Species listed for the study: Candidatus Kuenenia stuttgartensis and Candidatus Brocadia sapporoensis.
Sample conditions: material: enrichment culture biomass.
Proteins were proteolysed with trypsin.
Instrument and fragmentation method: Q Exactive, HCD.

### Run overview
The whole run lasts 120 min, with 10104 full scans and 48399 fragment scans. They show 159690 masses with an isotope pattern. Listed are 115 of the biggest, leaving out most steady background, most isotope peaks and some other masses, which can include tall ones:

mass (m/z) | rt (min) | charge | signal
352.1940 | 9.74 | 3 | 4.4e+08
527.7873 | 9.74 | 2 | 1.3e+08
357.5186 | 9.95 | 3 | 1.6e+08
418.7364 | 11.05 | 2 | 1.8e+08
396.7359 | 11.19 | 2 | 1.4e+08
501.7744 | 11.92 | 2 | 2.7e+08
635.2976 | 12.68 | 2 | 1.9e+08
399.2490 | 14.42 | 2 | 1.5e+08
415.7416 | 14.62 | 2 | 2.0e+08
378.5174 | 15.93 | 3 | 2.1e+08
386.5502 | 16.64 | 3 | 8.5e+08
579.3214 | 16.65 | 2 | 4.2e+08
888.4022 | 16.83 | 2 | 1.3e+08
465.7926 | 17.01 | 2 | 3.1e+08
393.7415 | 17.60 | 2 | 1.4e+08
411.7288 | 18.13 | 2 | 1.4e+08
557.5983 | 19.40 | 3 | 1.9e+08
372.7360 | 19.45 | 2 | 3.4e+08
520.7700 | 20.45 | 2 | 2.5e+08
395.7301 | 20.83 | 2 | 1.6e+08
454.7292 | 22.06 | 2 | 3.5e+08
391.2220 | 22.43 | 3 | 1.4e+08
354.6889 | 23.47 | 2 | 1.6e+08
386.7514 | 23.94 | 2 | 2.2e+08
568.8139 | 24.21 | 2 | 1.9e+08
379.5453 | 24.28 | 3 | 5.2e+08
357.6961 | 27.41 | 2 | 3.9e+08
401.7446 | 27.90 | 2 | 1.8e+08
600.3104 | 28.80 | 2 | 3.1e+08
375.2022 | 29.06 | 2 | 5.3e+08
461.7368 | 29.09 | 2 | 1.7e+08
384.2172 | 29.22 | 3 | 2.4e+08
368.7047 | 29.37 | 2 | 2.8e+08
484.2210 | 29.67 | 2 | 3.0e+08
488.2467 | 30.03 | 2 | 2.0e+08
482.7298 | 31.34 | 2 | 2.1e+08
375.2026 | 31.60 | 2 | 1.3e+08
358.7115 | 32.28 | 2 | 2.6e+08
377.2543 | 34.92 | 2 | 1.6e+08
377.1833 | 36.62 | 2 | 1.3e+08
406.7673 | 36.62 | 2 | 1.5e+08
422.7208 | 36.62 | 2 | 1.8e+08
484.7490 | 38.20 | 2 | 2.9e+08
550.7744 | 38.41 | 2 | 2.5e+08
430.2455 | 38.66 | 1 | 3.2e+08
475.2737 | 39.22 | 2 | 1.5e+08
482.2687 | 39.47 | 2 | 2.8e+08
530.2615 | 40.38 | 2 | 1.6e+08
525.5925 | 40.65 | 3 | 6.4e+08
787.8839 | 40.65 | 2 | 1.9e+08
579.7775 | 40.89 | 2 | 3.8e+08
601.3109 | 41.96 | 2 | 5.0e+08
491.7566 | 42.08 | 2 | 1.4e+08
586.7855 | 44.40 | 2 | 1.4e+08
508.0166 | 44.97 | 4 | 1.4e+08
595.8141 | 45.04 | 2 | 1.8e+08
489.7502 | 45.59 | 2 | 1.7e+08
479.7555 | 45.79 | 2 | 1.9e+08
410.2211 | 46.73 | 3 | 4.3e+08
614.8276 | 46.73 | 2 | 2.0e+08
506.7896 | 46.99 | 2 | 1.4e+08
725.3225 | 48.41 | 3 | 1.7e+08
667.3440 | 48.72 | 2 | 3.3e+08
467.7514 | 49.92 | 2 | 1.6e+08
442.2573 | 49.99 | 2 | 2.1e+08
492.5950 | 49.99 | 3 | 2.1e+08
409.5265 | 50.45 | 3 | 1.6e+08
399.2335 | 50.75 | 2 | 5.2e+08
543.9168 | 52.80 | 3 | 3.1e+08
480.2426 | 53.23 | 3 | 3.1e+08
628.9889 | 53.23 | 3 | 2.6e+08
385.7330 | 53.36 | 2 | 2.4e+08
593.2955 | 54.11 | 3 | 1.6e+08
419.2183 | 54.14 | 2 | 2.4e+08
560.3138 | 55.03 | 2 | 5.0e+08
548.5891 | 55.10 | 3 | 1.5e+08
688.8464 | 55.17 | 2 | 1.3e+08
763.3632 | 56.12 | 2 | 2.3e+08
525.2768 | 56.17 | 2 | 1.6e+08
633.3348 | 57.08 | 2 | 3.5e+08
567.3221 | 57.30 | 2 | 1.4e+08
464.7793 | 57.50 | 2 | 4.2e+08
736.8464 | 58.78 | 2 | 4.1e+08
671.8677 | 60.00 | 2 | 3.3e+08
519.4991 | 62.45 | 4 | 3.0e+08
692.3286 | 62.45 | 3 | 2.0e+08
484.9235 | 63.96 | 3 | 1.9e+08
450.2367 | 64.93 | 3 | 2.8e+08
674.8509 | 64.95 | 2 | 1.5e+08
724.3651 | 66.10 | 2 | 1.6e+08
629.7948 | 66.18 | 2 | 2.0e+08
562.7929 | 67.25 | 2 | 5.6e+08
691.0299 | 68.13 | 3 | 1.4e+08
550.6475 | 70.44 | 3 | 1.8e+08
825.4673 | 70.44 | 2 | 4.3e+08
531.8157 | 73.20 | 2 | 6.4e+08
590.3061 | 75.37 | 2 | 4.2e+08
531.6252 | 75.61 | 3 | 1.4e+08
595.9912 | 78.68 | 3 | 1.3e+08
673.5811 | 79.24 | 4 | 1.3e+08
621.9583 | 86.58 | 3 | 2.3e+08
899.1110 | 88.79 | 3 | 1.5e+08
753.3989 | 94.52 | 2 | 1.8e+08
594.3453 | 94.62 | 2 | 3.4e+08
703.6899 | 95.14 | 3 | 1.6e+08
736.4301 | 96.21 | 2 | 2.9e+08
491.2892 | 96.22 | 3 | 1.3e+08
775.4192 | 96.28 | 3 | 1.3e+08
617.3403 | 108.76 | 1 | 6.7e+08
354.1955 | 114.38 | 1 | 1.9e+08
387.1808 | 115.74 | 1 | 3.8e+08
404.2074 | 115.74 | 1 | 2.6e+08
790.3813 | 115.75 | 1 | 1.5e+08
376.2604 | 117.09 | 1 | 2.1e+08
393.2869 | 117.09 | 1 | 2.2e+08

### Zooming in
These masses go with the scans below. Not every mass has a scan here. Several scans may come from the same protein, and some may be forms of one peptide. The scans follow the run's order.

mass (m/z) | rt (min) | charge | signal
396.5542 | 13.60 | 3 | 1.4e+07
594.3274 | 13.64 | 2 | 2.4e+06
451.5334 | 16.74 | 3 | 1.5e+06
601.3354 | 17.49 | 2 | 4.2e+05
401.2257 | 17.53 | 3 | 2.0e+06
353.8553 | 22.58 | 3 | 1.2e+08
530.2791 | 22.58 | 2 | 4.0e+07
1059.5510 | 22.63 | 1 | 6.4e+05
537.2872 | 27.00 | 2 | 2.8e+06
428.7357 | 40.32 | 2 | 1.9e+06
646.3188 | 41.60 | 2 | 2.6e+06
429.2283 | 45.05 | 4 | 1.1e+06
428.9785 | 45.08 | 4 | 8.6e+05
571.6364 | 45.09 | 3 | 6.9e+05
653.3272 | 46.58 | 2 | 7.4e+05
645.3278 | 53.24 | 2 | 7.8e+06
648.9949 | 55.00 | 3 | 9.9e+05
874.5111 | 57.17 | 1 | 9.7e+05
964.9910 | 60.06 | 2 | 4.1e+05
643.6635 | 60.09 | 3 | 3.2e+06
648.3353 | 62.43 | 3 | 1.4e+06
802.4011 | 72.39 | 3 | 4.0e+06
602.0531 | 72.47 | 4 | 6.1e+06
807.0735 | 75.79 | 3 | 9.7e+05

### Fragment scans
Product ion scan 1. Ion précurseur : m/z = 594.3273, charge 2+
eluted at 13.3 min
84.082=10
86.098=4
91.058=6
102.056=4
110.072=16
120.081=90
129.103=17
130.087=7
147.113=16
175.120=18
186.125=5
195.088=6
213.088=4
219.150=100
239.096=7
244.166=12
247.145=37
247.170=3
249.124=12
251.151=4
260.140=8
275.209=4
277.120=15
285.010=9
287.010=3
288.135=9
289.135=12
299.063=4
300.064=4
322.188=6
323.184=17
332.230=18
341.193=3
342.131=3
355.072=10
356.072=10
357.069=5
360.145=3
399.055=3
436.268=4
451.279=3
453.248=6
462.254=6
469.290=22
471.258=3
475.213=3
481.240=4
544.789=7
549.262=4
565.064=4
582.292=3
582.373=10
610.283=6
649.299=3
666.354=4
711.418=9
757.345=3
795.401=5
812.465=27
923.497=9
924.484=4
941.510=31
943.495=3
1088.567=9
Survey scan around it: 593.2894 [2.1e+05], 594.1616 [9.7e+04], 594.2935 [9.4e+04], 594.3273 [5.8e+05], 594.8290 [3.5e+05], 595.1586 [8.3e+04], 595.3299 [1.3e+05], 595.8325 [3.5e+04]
Top candidate: VFETEIHGKK
Probability: 0.99
Fragment annotation:
84.082 → imm(K-NH3)
86.098 → imm(L/I)
102.056 → imm(E)
110.072 → imm(H)
120.081 → imm(F)
129.103 → y1-H2O
130.087 → y1-NH3
147.113 → y1
186.125 → internal GK
195.088 → internal HG
219.150 → a2
247.145 → b2
249.124 → internal FE-CO
251.151 → internal IH
275.209 → y2
277.120 → internal FE
323.184 → internal HGK
332.230 → y3
436.268 → internal IHGK
451.279 → y4-H2O
462.254 → y8-H2O++
469.290 → y4
471.258 → y8++
481.240 → internal TEIH
544.789 → y9++
582.373 → y5
711.418 → y6
812.465 → y7
923.497 → y8-H2O
924.484 → y8-NH3
941.510 → y8
1088.567 → y9

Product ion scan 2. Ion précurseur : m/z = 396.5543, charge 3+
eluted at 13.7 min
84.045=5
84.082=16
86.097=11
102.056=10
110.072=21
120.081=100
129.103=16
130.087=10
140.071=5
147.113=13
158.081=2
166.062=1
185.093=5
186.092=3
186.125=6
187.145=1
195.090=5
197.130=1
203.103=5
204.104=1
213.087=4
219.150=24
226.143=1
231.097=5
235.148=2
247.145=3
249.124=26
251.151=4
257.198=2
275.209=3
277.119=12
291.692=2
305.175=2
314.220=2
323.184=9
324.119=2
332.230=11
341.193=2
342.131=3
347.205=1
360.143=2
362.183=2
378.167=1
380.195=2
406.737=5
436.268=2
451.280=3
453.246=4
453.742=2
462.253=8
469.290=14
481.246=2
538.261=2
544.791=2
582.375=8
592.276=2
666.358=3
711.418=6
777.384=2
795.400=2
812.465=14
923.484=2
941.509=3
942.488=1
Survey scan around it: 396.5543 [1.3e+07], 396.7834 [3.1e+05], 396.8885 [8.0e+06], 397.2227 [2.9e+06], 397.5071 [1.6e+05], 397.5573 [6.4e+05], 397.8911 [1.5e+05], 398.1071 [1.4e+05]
Same neutral mass as scan 1, in a different charge state and at about the same time. The peaks in common include scan 1's y2, y3, y4, y5, y6, y7, y8 and y9++.
Top candidate: VFETEIHGKK
Probability: 0.99
Fragment annotation:
84.045 → imm(E-H2O)
84.082 → imm(K-NH3)
86.097 → imm(L/I)
102.056 → imm(E)
110.072 → imm(H)
120.081 → imm(F)
129.103 → y1-H2O
130.087 → y1-NH3
147.113 → y1
186.125 → internal GK
195.090 → internal HG
203.103 → internal ET-CO
213.087 → internal ET-H2O
219.150 → a2
231.097 → internal ET
235.148 → y4++
247.145 → b2
249.124 → internal FE-CO
251.151 → internal IH
257.198 → y2-H2O
275.209 → y2
277.119 → internal FE
291.692 → y5++
314.220 → y3-H2O
323.184 → internal HGK
332.230 → y3
342.131 → internal ETE-H2O
347.205 → y6-H2O++
360.143 → internal ETE
362.183 → internal EIH-H2O
378.167 → internal FET
380.195 → internal EIH
406.737 → y7++
436.268 → internal IHGK
451.280 → y4-H2O
462.253 → y8-H2O++
469.290 → y4
481.246 → internal TEIH
544.791 → y9++
582.375 → y5
711.418 → y6
812.465 → y7
941.509 → y8

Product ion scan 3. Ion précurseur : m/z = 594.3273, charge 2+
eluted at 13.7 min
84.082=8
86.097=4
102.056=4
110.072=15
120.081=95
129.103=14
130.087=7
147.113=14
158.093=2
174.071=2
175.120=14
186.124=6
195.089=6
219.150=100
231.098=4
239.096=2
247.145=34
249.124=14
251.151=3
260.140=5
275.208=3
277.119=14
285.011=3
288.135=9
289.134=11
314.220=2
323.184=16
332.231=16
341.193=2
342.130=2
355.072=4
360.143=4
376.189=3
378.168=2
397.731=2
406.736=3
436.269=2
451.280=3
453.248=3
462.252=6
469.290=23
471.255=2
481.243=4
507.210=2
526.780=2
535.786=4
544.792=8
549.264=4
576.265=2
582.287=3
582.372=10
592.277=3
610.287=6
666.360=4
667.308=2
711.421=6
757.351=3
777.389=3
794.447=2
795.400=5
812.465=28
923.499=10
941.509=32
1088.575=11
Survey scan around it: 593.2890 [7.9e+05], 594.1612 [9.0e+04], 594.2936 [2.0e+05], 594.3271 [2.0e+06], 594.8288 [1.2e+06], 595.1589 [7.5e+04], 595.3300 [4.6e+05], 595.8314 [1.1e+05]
Same precursor as scan 1 and at about the same time. Shared peaks include scan 1's y4, y5, y6, y7, y8, y8++, y9 and y9++.
Top candidate: VFETEIHGKK
Probability: 0.99
Fragment annotation:
84.082 → imm(K-NH3)
86.097 → imm(L/I)
102.056 → imm(E)
110.072 → imm(H)
120.081 → imm(F)
129.103 → y1-H2O
130.087 → y1-NH3
147.113 → y1
186.124 → internal GK
195.089 → internal HG
219.150 → a2
231.098 → internal ET
247.145 → b2
249.124 → internal FE-CO
251.151 → internal IH
275.208 → y2
277.119 → internal FE
314.220 → y3-H2O
323.184 → internal HGK
332.231 → y3
342.130 → internal ETE-H2O
360.143 → internal ETE
376.189 → b3
378.168 → internal FET
397.731 → y7-H2O++
406.736 → y7++
436.269 → internal IHGK
451.280 → y4-H2O
462.252 → y8-H2O++
469.290 → y4
471.255 → y8++
481.243 → internal TEIH
507.210 → internal FETE
535.786 → y9-H2O++
544.792 → y9++
582.372 → y5
711.421 → y6
794.447 → y7-H2O
812.465 → y7
923.499 → y8-H2O
941.509 → y8
1088.575 → y9

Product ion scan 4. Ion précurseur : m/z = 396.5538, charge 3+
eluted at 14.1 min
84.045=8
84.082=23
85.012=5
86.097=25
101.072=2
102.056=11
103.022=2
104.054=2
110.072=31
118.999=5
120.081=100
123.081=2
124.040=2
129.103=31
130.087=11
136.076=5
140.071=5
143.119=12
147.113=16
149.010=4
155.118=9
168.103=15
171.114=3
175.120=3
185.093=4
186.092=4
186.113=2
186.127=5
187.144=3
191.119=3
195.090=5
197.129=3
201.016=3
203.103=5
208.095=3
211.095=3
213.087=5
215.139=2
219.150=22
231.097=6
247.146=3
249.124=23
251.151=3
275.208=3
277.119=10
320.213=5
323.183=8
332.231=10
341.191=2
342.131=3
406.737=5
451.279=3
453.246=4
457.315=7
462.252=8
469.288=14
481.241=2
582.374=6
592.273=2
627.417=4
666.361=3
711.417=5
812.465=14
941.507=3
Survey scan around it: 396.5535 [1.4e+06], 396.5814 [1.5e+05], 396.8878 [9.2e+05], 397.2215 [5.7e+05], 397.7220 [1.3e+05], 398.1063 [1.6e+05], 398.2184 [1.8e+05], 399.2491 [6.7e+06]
Same neutral mass as scan 1, in a different charge state. Shared peaks include scan 1's y1, y2, y3, y4, y5, y6, y7 and y8.
Top candidate: VFETEIHGKK
Probability: 0.99
Fragment annotation:
84.045 → imm(E-H2O)
84.082 → imm(K-NH3)
86.097 → imm(L/I)
102.056 → imm(E)
110.072 → imm(H)
120.081 → imm(F)
129.103 → y1-H2O
130.087 → y1-NH3
147.113 → y1
195.090 → internal HG
203.103 → internal ET-CO
213.087 → internal ET-H2O
219.150 → a2
231.097 → internal ET
247.146 → b2
249.124 → internal FE-CO
251.151 → internal IH
275.208 → y2
277.119 → internal FE
323.183 → internal HGK
332.231 → y3
406.737 → y7++
451.279 → y4-H2O
462.252 → y8-H2O++
469.288 → y4
481.241 → internal TEIH
582.374 → y5
711.417 → y6
812.465 → y7
941.507 → y8

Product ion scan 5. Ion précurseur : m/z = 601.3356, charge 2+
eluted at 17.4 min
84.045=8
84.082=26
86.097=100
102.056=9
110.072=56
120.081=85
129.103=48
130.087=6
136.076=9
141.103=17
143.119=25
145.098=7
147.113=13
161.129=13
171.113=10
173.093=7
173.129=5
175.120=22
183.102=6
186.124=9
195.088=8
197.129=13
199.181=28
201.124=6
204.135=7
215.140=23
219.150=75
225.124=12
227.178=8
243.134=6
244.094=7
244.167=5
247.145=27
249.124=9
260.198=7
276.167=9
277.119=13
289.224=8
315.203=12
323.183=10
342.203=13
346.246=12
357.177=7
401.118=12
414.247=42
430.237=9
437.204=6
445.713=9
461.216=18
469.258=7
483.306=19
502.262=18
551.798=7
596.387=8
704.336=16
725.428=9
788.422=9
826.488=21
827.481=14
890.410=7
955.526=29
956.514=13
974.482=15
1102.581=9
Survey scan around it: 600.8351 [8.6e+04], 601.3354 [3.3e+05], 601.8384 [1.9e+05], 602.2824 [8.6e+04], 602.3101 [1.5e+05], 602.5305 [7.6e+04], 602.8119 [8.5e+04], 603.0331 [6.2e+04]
Relative to scan 2, the neutral mass is about 14.02 Da heavier. The peaks in common include that scan's b2 and y1. Shifted by that mass: scan 2's y2 to 289.224, y3 to 346.246, y4 to 483.306, y5 to 596.387, y6 to 725.428.
Top candidate: VFETEIHGK(+14.02)K
Probability: 0.90
Fragment annotation:
84.045 → imm(E-H2O)
84.082 → imm(K-NH3)
86.097 → imm(L/I)
102.056 → imm(E)
110.072 → imm(H)
120.081 → imm(F)
129.103 → y1-H2O
130.087 → y1-NH3
147.113 → y1
195.088 → internal HG
215.140 → internal EI-CO
219.150 → a2
225.124 → internal EI-H2O
243.134 → internal EI
247.145 → b2
249.124 → internal FE-CO
277.119 → internal FE
289.224 → y2
346.246 → y3
469.258 → y8-H2O++
483.306 → y4
551.798 → y9++
596.387 → y5
725.428 → y6
826.488 → y7
955.526 → y8
1102.581 → y9

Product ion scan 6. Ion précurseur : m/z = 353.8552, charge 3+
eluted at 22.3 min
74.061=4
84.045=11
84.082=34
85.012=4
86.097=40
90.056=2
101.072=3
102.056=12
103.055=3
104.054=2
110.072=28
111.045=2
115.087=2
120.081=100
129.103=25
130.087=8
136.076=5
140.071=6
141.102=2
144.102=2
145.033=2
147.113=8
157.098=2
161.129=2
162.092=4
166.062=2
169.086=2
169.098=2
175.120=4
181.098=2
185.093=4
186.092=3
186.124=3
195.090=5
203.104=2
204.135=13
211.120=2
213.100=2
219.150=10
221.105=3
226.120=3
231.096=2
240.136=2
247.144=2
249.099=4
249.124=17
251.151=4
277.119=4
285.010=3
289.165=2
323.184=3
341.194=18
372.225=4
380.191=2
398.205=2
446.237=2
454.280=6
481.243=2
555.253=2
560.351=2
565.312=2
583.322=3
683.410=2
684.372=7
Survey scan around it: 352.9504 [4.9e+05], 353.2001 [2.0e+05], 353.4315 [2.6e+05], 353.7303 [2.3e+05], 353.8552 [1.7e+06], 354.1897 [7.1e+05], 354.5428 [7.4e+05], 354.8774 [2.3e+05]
Relative to scan 4, this peptide measures about 128.10 Da lighter. Recurring here: scan 4's b2 and y1. Shifted by that mass: that scan's y3 to 204.135 (y2 here), y4 to 341.194 (y3 here), y5 to 454.280 (y4 here), y6 to 583.322 (y5 here), y7 to 684.372 (y6 here).
Top candidate: VFETEIHGK
Probability: 0.99
Fragment annotation:
74.061 → y1++
84.045 → imm(E-H2O)
84.082 → imm(K-NH3)
86.097 → imm(L/I)
102.056 → imm(E)
110.072 → imm(H)
120.081 → imm(F)
129.103 → y1-H2O
130.087 → y1-NH3
147.113 → y1
186.124 → y2-H2O
195.090 → internal HG
204.135 → y2
219.150 → a2
247.144 → b2
249.124 → internal FE-CO
251.151 → internal IH
277.119 → internal FE
323.184 → y3-H2O
341.194 → y3
380.191 → internal EIH
398.205 → y7-H2O++
454.280 → y4
481.243 → internal TEIH
565.312 → y5-H2O
583.322 → y5
684.372 → y6

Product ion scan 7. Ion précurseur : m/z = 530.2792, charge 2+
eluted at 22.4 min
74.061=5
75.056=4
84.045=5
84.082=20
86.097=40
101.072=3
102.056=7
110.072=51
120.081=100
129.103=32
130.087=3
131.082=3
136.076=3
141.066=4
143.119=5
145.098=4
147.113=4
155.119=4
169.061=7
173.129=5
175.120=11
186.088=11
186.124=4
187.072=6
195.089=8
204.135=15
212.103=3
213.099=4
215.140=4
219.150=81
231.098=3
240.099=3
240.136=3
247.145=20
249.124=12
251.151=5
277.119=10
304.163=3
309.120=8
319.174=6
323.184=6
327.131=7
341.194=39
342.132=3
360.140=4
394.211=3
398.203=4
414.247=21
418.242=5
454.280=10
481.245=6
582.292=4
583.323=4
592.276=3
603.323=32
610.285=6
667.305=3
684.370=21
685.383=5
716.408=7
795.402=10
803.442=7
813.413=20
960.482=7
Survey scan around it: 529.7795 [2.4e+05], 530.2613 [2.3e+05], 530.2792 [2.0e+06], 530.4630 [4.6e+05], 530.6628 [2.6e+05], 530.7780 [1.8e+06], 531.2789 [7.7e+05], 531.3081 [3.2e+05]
The same neutral mass as scan 6, at another charge and at about the same time. The peaks in common include scan 6's b2, y1, y2, y3, y4, y5 and y6.
Top candidate: VFETEIHGK
Probability: 0.99
Fragment annotation:
74.061 → imm(T)
84.045 → imm(E-H2O)
84.082 → imm(K-NH3)
86.097 → imm(L/I)
102.056 → imm(E)
110.072 → imm(H)
120.081 → imm(F)
129.103 → y1-H2O
130.087 → y1-NH3
147.113 → y1
186.124 → y2-H2O
195.089 → internal HG
204.135 → y2
219.150 → a2
231.098 → internal ET
247.145 → b2
249.124 → internal FE-CO
251.151 → internal IH
277.119 → internal FE
323.184 → y3-H2O
341.194 → y3
342.132 → internal ETE-H2O
360.140 → internal ETE
398.203 → y7-H2O++
454.280 → y4
481.245 → internal TEIH
583.323 → y5
684.370 → y6
795.402 → y7-H2O
813.413 → y7
960.482 → y8
Likely co-fragmented peptide: EGASIGQVGSR, charge 2, m/z 530.77; its peaks: y1 175.120, b2 187.072, y3 319.174, y4 418.242, y6 603.323, y7 716.408, y8 803.442

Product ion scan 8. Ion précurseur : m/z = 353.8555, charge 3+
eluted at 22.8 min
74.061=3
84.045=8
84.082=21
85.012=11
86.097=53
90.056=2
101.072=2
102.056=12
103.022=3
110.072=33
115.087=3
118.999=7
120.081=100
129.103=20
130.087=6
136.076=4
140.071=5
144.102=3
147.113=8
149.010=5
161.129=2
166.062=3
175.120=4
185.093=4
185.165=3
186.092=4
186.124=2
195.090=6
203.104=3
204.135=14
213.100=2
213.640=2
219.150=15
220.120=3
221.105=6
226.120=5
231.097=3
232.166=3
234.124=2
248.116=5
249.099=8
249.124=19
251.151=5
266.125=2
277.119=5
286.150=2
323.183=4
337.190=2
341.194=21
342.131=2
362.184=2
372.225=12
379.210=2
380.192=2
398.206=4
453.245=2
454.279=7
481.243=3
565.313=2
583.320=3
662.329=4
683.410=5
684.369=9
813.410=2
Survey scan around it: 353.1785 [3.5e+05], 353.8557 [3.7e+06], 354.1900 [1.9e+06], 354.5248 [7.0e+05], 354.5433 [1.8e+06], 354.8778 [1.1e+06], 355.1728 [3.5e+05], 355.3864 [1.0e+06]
Same neutral mass as scan 7, at another charge and at about the same time. The peaks in common include scan 7's y1, y2, y3, y4, y5, y6 and y7.
Top candidate: VFETEIHGK
Probability: 0.99
Fragment annotation:
74.061 → y1++
84.045 → imm(E-H2O)
84.082 → imm(K-NH3)
86.097 → imm(L/I)
102.056 → imm(E)
110.072 → imm(H)
120.081 → imm(F)
129.103 → y1-H2O
130.087 → y1-NH3
147.113 → y1
186.124 → y2-H2O
195.090 → internal HG
203.104 → internal ET-CO
204.135 → y2
219.150 → a2
231.097 → internal ET
249.124 → internal FE-CO
251.151 → internal IH
277.119 → internal FE
323.183 → y3-H2O
341.194 → y3
362.184 → internal EIH-H2O
380.192 → internal EIH
398.206 → y7-H2O++
454.279 → y4
481.243 → internal TEIH
565.313 → y5-H2O
583.320 → y5
684.369 → y6
813.410 → y7

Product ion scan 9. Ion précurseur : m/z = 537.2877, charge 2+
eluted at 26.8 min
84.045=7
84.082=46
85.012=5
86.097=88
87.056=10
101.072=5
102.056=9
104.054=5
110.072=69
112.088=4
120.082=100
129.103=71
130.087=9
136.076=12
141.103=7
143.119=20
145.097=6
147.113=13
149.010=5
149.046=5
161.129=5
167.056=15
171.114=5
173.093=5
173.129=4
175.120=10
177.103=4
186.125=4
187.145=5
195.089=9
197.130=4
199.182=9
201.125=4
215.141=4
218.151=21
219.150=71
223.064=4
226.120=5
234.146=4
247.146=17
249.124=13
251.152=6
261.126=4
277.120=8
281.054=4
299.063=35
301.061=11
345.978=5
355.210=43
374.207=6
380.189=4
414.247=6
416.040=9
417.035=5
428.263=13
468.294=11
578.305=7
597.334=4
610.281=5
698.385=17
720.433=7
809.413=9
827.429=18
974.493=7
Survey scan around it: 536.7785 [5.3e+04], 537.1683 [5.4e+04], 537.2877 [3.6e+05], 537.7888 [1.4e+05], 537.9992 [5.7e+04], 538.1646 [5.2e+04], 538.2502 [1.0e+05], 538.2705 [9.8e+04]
Top candidate: not identified

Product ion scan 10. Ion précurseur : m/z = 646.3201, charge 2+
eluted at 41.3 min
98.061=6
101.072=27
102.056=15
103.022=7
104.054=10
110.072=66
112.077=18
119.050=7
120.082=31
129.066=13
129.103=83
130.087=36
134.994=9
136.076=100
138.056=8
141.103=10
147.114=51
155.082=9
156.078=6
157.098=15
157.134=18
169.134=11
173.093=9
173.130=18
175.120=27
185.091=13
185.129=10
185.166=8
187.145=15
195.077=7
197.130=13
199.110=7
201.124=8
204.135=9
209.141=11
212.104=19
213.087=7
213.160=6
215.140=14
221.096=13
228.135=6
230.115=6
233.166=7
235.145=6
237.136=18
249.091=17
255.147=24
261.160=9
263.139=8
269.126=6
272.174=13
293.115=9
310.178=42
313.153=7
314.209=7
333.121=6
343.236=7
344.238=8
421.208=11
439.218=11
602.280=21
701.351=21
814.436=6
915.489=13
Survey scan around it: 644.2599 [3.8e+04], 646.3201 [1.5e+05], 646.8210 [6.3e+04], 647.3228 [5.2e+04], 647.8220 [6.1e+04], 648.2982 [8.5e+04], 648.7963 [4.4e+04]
Top candidate: M(+15.99)TQTIVYEYK
Probability: 0.99
Fragment annotation:
101.072 → imm(Q)
102.056 → imm(E)
104.054 → imm(M)
129.103 → y1-H2O
130.087 → y1-NH3
136.076 → imm(Y)
147.114 → y1
185.091 → b2-CH4SO
221.096 → a2
249.091 → b2
310.178 → y2
313.153 → b3-CH4SO
314.209 → internal TIV
421.208 → y3-H2O
439.218 → y3
602.280 → y4
701.351 → y5
814.436 → y6
915.489 → y7

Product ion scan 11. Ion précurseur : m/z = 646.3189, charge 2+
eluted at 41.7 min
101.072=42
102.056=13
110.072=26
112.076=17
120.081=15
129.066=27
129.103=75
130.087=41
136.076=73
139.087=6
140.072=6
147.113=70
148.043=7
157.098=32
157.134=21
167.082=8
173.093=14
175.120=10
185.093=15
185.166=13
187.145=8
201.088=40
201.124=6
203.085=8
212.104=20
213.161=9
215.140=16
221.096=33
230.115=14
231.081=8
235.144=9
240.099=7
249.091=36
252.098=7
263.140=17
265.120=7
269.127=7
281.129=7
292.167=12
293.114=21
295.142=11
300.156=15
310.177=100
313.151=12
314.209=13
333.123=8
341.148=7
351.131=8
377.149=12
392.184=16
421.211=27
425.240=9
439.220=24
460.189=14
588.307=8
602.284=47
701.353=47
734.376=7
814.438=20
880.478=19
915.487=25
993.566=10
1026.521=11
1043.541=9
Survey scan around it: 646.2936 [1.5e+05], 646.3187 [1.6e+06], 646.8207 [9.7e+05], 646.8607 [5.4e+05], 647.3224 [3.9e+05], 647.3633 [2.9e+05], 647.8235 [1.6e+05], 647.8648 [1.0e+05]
The same precursor as scan 10 and at about the same time. The peaks in common include that scan's b2, y1, y2, y3, y4, y5, y6 and y7.
Top candidate: M(+15.99)TQTIVYEYK
Probability: 0.99
Fragment annotation:
101.072 → imm(Q)
102.056 → imm(E)
129.103 → y1-H2O
130.087 → y1-NH3
136.076 → imm(Y)
147.113 → y1
185.093 → b2-CH4SO
185.166 → internal IV-CO
187.145 → internal TI-CO
212.104 → internal TQ-H2O
213.161 → internal IV
215.140 → internal TI
221.096 → a2
230.115 → internal TQ
231.081 → b2-H2O
235.144 → internal VY-CO
249.091 → b2
263.140 → internal VY
265.120 → internal YE-CO
292.167 → y2-H2O
293.114 → internal YE
310.177 → y2
313.151 → b3-CH4SO
314.209 → internal TIV
377.149 → b3
392.184 → internal VYE
421.211 → y3-H2O
439.220 → y3
460.189 → b4-H2O
602.284 → y4
701.353 → y5
814.438 → y6
915.487 → y7
1026.521 → y8-NH3
1043.541 → y8

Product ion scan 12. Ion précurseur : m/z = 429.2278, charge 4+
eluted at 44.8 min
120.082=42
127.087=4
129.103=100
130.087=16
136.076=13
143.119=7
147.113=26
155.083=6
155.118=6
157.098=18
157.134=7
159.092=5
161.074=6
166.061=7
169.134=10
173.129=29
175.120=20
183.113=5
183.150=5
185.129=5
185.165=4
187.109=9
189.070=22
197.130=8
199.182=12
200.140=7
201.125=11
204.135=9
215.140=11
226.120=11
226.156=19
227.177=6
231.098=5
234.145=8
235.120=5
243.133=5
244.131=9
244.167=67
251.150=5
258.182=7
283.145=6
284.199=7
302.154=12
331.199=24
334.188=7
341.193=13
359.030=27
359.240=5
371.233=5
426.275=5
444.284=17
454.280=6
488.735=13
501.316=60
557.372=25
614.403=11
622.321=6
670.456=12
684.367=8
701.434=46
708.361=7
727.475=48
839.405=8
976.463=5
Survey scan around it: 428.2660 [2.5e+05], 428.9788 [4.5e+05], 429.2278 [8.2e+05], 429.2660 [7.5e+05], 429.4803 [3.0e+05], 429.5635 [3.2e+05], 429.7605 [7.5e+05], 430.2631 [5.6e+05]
Top candidate: IEEGPKVFETEIHGK isolated at M+1
Probability: 0.85
Fragment annotation:
120.082 → imm(F)
129.103 → y1-H2O
130.087 → y1-NH3
147.113 → y1
187.109 → y2-NH3
204.135 → y2
215.140 → a2
243.133 → b2
341.193 → y3
454.280 → y4
684.367 → y6

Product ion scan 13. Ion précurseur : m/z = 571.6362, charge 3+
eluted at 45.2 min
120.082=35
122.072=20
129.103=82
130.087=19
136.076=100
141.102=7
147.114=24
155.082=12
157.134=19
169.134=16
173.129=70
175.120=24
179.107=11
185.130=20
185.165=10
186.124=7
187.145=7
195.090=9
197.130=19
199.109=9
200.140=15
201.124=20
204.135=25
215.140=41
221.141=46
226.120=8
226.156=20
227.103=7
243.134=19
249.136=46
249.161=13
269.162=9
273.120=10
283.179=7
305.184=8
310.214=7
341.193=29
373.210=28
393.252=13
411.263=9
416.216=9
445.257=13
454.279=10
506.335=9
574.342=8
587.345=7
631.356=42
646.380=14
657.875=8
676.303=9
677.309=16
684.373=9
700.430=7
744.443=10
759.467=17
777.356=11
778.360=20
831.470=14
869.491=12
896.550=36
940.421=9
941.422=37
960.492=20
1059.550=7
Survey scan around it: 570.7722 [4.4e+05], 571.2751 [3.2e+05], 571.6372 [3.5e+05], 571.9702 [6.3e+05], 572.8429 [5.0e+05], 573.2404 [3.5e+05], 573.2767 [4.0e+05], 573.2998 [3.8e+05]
Against scan 8, the neutral mass is about 653.34 Da heavier. Recurring here: that scan's y1, y2, y3, y4 and y6.
Top candidate: IEEGPKVFETEIHGK
Probability: 0.99
Fragment annotation:
120.082 → imm(F)
129.103 → y1-H2O
130.087 → y1-NH3
147.114 → y1
186.124 → y2-H2O
204.135 → y2
215.140 → a2
243.134 → b2
341.193 → y3
454.279 → y4
684.373 → y6
960.492 → y8
1059.550 → y9

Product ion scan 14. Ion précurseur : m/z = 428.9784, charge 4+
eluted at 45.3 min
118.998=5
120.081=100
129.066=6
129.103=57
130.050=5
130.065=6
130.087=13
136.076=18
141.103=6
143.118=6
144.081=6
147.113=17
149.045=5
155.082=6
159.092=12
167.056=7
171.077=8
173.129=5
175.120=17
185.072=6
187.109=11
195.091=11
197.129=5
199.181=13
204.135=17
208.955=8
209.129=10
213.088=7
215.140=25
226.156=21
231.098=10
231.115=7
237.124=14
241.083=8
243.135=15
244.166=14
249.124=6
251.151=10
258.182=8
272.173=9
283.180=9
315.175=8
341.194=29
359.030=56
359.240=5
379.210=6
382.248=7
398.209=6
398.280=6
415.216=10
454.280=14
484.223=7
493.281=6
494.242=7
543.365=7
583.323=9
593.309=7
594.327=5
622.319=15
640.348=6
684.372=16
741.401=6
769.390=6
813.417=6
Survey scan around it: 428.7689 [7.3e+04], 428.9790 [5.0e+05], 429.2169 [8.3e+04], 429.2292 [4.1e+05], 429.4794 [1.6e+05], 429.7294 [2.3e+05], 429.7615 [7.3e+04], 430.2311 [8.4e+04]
The same neutral mass as scan 13, at another charge and at about the same time. The peaks in common include scan 13's b2, y1, y2, y3, y4 and y6.
Top candidate: IEEGPKVFETEIHGK
Probability: 0.99
Fragment annotation:
120.081 → imm(F)
129.103 → y1-H2O
130.087 → y1-NH3
147.113 → y1
187.109 → y2-NH3
204.135 → y2
215.140 → a2
243.135 → b2
283.180 → internal GPK
341.194 → y3
382.248 → internal GPKV
398.209 → y7-H2O++
454.280 → y4
583.323 → y5
594.327 → y10++
684.372 → y6
813.417 → y7

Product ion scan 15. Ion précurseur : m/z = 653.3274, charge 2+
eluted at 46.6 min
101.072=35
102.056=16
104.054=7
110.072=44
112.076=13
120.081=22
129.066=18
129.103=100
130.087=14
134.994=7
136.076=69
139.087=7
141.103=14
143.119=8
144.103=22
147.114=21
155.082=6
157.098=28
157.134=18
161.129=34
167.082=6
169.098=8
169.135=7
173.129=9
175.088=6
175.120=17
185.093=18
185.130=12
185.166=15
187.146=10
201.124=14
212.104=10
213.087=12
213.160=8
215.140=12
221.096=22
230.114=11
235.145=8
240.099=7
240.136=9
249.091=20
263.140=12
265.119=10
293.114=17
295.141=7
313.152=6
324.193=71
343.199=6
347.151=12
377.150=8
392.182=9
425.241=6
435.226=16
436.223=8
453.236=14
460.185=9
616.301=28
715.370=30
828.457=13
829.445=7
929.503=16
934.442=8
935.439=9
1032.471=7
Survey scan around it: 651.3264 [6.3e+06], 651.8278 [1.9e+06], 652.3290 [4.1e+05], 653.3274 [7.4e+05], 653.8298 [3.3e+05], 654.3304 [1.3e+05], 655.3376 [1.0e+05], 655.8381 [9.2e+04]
Top candidate: M(+15.99)TQTIVYEYK(+14.02)
Probability: 0.30
Runners-up: M(+15.99)TQTIVYE(+14.02)YK (confidence 0.25)
The fragments leave the site open.
Fragment annotation (first sequence):
101.072 → imm(Q)
102.056 → imm(E)
104.054 → imm(M)
136.076 → imm(Y)
143.119 → y1-H2O
144.103 → y1-NH3
161.129 → y1
185.093 → b2-CH4SO
221.096 → a2
249.091 → b2
313.152 → b3-CH4SO
324.193 → y2
343.199 → internal QTI
377.150 → b3
392.182 → internal VYE
435.226 → y3-H2O
453.236 → y3
460.185 → b4-H2O
616.301 → y4
715.370 → y5
828.457 → y6
929.503 → y7

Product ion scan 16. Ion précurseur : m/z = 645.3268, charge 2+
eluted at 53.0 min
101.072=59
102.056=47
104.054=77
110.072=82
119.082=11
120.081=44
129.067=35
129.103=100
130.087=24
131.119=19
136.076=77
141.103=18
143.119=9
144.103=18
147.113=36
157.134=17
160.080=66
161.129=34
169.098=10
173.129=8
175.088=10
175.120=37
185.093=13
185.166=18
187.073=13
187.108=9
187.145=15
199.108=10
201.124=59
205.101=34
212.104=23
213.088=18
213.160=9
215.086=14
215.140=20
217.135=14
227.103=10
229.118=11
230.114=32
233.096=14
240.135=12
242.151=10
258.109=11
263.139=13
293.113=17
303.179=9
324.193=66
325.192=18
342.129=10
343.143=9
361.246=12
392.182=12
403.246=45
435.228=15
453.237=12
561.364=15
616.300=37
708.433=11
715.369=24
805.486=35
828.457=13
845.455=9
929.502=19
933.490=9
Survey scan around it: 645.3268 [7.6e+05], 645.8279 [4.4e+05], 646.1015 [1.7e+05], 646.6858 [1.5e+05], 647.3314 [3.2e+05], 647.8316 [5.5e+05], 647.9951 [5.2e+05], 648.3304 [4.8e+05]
Top candidate: MTQTIVYEYK(+14.02)
Probability: 0.30
Runners-up: MTQTIVYE(+14.02)YK (confidence 0.15)
The fragments leave the site open.
Fragment annotation (first sequence):
101.072 → imm(Q)
102.056 → imm(E)
104.054 → imm(M)
136.076 → imm(Y)
143.119 → y1-H2O
144.103 → y1-NH3
161.129 → y1
205.101 → a2
215.086 → b2-H2O
233.096 → b2
324.193 → y2
343.143 → b3-H2O
392.182 → internal VYE
435.228 → y3-H2O
453.237 → y3
616.300 → y4
715.369 → y5
828.457 → y6
929.502 → y7

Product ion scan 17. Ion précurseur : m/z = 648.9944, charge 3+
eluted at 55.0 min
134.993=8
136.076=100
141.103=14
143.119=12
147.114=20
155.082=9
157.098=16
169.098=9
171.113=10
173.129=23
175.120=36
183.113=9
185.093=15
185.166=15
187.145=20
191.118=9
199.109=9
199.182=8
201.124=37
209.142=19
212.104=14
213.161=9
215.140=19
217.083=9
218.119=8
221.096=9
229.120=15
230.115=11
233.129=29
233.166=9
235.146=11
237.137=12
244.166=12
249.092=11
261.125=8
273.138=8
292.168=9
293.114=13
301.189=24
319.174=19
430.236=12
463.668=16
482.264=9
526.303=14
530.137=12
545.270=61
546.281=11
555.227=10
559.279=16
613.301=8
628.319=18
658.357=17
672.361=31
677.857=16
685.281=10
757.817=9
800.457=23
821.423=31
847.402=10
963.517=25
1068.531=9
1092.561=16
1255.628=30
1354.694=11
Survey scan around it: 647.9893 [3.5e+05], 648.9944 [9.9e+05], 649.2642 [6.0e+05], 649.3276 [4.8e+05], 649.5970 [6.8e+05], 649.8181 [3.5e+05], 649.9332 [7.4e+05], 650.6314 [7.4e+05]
Against scan 10, the neutral mass is about 653.34 Da heavier. Shared peaks include scan 10's b2 and y1. Moved by the same mass: scan 10's y2 to 963.517 (y8 here), y3 to 1092.561 (y9 here), y4 to 1255.628 (y10 here), y5 to 1354.694 (y11 here).
Top candidate: M(+15.99)TQTIVYEYKIEEGPK
Probability: 0.99
Fragment annotation:
136.076 → imm(Y)
147.114 → y1
185.093 → b2-CH4SO
221.096 → a2
244.166 → y2
249.092 → b2
301.189 → y3
430.236 → y4
482.264 → y8++
559.279 → y5
628.319 → y10++
672.361 → y6
677.857 → y11++
800.457 → y7
963.517 → y8
1092.561 → y9
1255.628 → y10
1354.694 → y11

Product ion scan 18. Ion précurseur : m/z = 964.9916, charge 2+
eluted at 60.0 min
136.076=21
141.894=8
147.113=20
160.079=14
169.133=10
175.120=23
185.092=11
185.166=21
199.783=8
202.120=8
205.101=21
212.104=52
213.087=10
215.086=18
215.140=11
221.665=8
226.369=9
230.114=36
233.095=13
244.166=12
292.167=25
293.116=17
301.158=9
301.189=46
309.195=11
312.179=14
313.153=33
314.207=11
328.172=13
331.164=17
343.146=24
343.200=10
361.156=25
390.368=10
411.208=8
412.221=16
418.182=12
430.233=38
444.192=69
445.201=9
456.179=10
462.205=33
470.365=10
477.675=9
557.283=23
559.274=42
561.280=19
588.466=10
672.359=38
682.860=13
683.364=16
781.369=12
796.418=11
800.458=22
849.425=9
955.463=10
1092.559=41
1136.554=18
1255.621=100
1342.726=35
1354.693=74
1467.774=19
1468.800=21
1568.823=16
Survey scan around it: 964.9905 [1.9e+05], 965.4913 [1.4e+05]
Relative to scan 17, the neutral mass is about 15.99 Da lighter. Shared peaks include that scan's y3, y4, y5, y6, y7, y9, y10 and y11. Moved by the same mass: that scan's b2 to 233.095.
Top candidate: MTQTIVYEYKIEEGPK
Probability: 0.99
Fragment annotation:
136.076 → imm(Y)
147.113 → y1
202.120 → internal TQ-CO
205.101 → a2
212.104 → internal TQ-H2O
215.086 → b2-H2O
215.140 → internal TI
230.114 → internal TQ
233.095 → b2
244.166 → y2
292.167 → internal YK
293.116 → internal YE
301.189 → y3
313.153 → internal TQT-H2O
314.207 → internal TIV
331.164 → internal TQT
343.146 → b3-H2O
343.200 → internal QTI
361.156 → b3
412.221 → y4-H2O
430.233 → y4
444.192 → b4-H2O
456.179 → internal YEY
462.205 → b4
557.283 → b5-H2O
559.274 → y5
672.359 → y6
800.458 → y7
1092.559 → y9
1255.621 → y10
1354.693 → y11
1467.774 → y12
1568.823 → y13

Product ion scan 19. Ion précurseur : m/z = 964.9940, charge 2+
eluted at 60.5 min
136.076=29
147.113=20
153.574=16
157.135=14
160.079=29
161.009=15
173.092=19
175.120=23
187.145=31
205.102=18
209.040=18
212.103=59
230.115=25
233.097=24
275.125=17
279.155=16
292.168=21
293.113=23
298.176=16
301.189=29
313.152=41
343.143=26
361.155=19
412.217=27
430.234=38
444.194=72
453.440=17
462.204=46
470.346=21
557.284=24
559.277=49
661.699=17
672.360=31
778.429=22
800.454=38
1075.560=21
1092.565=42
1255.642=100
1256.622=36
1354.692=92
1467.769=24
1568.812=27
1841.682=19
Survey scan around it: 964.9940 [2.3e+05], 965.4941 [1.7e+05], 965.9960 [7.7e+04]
Same precursor as scan 18 and at about the same time. Recurring here: that scan's y5, y6, y7, y9, y10, y11, y12 and y13.
Top candidate: MTQTIVYEYKIEEGPK
Probability: 0.99
Fragment annotation:
136.076 → imm(Y)
147.113 → y1
205.102 → a2
212.103 → internal TQ-H2O
230.115 → internal TQ
233.097 → b2
292.168 → internal YK
293.113 → internal YE
301.189 → y3
343.143 → b3-H2O
361.155 → b3
412.217 → y4-H2O
430.234 → y4
444.194 → b4-H2O
462.204 → b4
557.284 → b5-H2O
559.277 → y5
672.360 → y6
800.454 → y7
1092.565 → y9
1255.642 → y10
1354.692 → y11
1467.769 → y12
1568.812 → y13

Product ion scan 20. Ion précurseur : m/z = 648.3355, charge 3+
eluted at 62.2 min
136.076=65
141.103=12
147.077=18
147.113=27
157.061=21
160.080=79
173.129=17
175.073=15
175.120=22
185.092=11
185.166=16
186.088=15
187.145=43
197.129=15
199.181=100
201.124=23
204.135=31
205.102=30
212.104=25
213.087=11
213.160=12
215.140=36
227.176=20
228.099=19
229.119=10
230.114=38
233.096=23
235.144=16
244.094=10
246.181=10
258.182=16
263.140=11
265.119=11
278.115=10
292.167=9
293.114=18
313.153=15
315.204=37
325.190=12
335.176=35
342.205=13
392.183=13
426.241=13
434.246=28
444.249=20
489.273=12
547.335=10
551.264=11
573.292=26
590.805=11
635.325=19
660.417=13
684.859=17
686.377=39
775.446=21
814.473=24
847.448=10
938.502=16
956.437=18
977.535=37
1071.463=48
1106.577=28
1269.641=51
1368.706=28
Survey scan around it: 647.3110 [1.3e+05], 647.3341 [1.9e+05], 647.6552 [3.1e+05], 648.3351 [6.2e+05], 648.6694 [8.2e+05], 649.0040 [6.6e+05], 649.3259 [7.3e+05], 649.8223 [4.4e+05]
Top candidate: no peptide assigned

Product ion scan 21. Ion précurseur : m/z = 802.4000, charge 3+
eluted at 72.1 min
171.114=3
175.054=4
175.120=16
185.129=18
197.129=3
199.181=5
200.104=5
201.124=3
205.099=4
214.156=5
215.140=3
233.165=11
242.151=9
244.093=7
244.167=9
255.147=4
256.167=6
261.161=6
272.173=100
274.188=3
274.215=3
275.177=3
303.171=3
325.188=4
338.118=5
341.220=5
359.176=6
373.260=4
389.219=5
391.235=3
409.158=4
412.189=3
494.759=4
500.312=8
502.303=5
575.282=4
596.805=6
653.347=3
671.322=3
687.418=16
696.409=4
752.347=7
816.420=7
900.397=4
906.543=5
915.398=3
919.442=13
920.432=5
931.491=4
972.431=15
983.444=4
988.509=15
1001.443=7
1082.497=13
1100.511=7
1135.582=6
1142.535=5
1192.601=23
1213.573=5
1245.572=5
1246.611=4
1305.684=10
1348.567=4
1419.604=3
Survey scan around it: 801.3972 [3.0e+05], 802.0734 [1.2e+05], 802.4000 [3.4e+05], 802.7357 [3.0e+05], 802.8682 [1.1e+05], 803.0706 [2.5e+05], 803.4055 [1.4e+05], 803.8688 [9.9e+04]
Top candidate: KFTMYNDTVIGFGEDGKEVVR
Probability: 0.99
Fragment annotation:
175.120 → y1
274.188 → y2
373.260 → y3
409.158 → internal MYN
494.759 → y9++
502.303 → y4
596.805 → y11++
653.347 → y12++
671.322 → b5
687.418 → y6
900.397 → b7
931.491 → y8
983.444 → b8-H2O
988.509 → y9
1001.443 → b8
1082.497 → b9-H2O
1100.511 → b9
1135.582 → y10
1192.601 → y11
1305.684 → y12

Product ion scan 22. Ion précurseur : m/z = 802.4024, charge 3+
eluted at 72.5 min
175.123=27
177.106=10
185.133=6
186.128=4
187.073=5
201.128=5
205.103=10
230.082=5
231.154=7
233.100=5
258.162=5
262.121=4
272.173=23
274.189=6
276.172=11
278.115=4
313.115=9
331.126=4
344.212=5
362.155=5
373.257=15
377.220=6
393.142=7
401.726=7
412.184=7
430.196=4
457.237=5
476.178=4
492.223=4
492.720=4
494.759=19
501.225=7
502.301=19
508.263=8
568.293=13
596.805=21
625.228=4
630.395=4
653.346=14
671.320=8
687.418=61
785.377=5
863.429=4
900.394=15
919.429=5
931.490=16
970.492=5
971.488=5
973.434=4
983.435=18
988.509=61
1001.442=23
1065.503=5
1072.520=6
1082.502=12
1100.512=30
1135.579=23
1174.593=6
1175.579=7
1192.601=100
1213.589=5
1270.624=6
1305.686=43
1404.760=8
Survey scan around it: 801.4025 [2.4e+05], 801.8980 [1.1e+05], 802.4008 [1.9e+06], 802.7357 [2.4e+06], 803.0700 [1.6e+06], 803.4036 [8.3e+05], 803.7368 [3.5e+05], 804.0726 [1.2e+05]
The same precursor as scan 21 and at about the same time. Recurring here: that scan's y8, y9, y9++, y10, y11, y11++, y12 and y12++.
Top candidate: KFTMYNDTVIGFGEDGKEVVR
Probability: 0.99
Fragment annotation:
187.073 → internal GE
258.162 → b2-H2O
262.121 → internal GFG
274.189 → y2
276.172 → b2
278.115 → internal YN
313.115 → internal NDT-H2O
331.126 → internal NDT
344.212 → y6++
373.257 → y3
377.220 → b3
393.142 → internal YND
401.726 → y7++
430.196 → internal NDTV
492.223 → b8-H2O++
492.720 → b8-H2O++ M+1
494.759 → y9++
501.225 → b8++
502.301 → y4
508.263 → b4
568.293 → y10++
596.805 → y11++
630.395 → y5
653.346 → y12++
671.320 → b5
687.418 → y6
900.394 → b7
931.490 → y8
970.492 → y9-H2O
971.488 → y9-NH3
983.435 → b8-H2O
988.509 → y9
1001.442 → b8
1072.520 → a9
1082.502 → b9-H2O
1100.512 → b9
1135.579 → y10
1174.593 → y11-H2O
1175.579 → y11-NH3
1192.601 → y11
1213.589 → b10
1270.624 → b11
1305.686 → y12
1404.760 → y13

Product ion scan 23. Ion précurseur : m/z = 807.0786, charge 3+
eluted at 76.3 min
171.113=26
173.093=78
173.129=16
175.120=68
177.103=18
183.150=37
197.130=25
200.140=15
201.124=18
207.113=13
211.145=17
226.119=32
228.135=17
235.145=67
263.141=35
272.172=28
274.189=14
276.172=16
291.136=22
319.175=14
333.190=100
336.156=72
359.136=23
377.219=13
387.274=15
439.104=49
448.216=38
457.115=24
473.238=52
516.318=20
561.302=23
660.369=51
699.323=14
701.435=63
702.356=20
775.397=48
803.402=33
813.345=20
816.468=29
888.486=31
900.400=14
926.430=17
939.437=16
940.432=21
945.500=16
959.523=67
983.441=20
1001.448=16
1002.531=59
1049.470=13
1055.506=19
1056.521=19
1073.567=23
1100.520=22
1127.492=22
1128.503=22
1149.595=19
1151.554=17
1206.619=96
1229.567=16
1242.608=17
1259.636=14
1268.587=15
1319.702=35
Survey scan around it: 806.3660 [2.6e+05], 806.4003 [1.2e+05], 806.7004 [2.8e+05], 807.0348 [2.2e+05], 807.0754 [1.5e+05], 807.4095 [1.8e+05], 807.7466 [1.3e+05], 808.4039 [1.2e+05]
Compared with scan 22, the neutral mass is about 14.03 Da heavier. Recurring here: that scan's b2, b3, b7, b8, b9 and y2. Moved by the same mass: scan 22's y4 to 516.318, y6 to 701.435, y8 to 945.500, y9 to 1002.531, y10 to 1149.595.
Top candidate: KFTMYNDTVIGFGEDGKE(+14.02)VVR
Probability: 0.70
Fragment annotation:
175.120 → y1
274.189 → y2
276.172 → b2
377.219 → b3
516.318 → y4
701.435 → y6
816.468 → y7
900.400 → b7
945.500 → y8
983.441 → b8-H2O
1001.448 → b8
1002.531 → y9
1100.520 → b9
1149.595 → y10
1206.619 → y11
1319.702 → y12

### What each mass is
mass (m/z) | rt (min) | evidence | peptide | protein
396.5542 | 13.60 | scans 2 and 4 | VFETEIHGKK | narH
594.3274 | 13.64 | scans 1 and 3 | VFETEIHGKK | narH
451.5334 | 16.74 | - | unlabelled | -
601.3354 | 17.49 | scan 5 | VFETEIHGK(+14.02)K | narH
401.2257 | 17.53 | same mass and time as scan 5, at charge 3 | VFETEIHGK(+14.02)K | narH
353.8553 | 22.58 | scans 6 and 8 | VFETEIHGK | narH
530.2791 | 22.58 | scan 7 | VFETEIHGK | narH
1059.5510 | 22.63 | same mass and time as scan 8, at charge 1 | VFETEIHGK | narH
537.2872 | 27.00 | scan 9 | unlabelled | -
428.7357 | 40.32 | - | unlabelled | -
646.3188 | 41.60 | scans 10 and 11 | M(+15.99)TQTIVYEYK | narH
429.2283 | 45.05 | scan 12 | IEEGPKVFETEIHGK isolated at M+1 | narH
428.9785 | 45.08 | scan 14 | IEEGPKVFETEIHGK | narH
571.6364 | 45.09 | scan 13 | IEEGPKVFETEIHGK | narH
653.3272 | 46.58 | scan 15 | M(+15.99)TQTIVYEYK(+14.02) (only a guess) | narH, if the peptide is right
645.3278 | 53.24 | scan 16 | MTQTIVYEYK(+14.02) (only a guess) | narH, if the peptide is right
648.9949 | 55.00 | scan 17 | M(+15.99)TQTIVYEYKIEEGPK | narH
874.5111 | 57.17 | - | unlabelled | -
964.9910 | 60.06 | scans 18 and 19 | MTQTIVYEYKIEEGPK | narH
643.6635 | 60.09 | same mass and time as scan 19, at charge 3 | MTQTIVYEYKIEEGPK | narH
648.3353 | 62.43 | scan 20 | unlabelled | -
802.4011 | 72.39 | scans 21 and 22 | KFTMYNDTVIGFGEDGKEVVR | narH
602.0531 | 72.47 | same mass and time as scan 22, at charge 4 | KFTMYNDTVIGFGEDGKEVVR | narH
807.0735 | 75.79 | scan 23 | KFTMYNDTVIGFGEDGKE(+14.02)VVR (uncertain) | narH, if the peptide is right

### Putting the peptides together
- Scans 1, 2, 3, 4, 5, 6, 7, 8, 10, 11, 12, 13, 14, 17, 18, 19, 21 and 22: 6 peptides of Nitrite oxidoreductase subunit B (narH, Q1PZD5, Kuenenia stuttgartiensis). These scans cover residues 347-392 of its 410 residues. Scans 15, 16 and 23 may belong here too.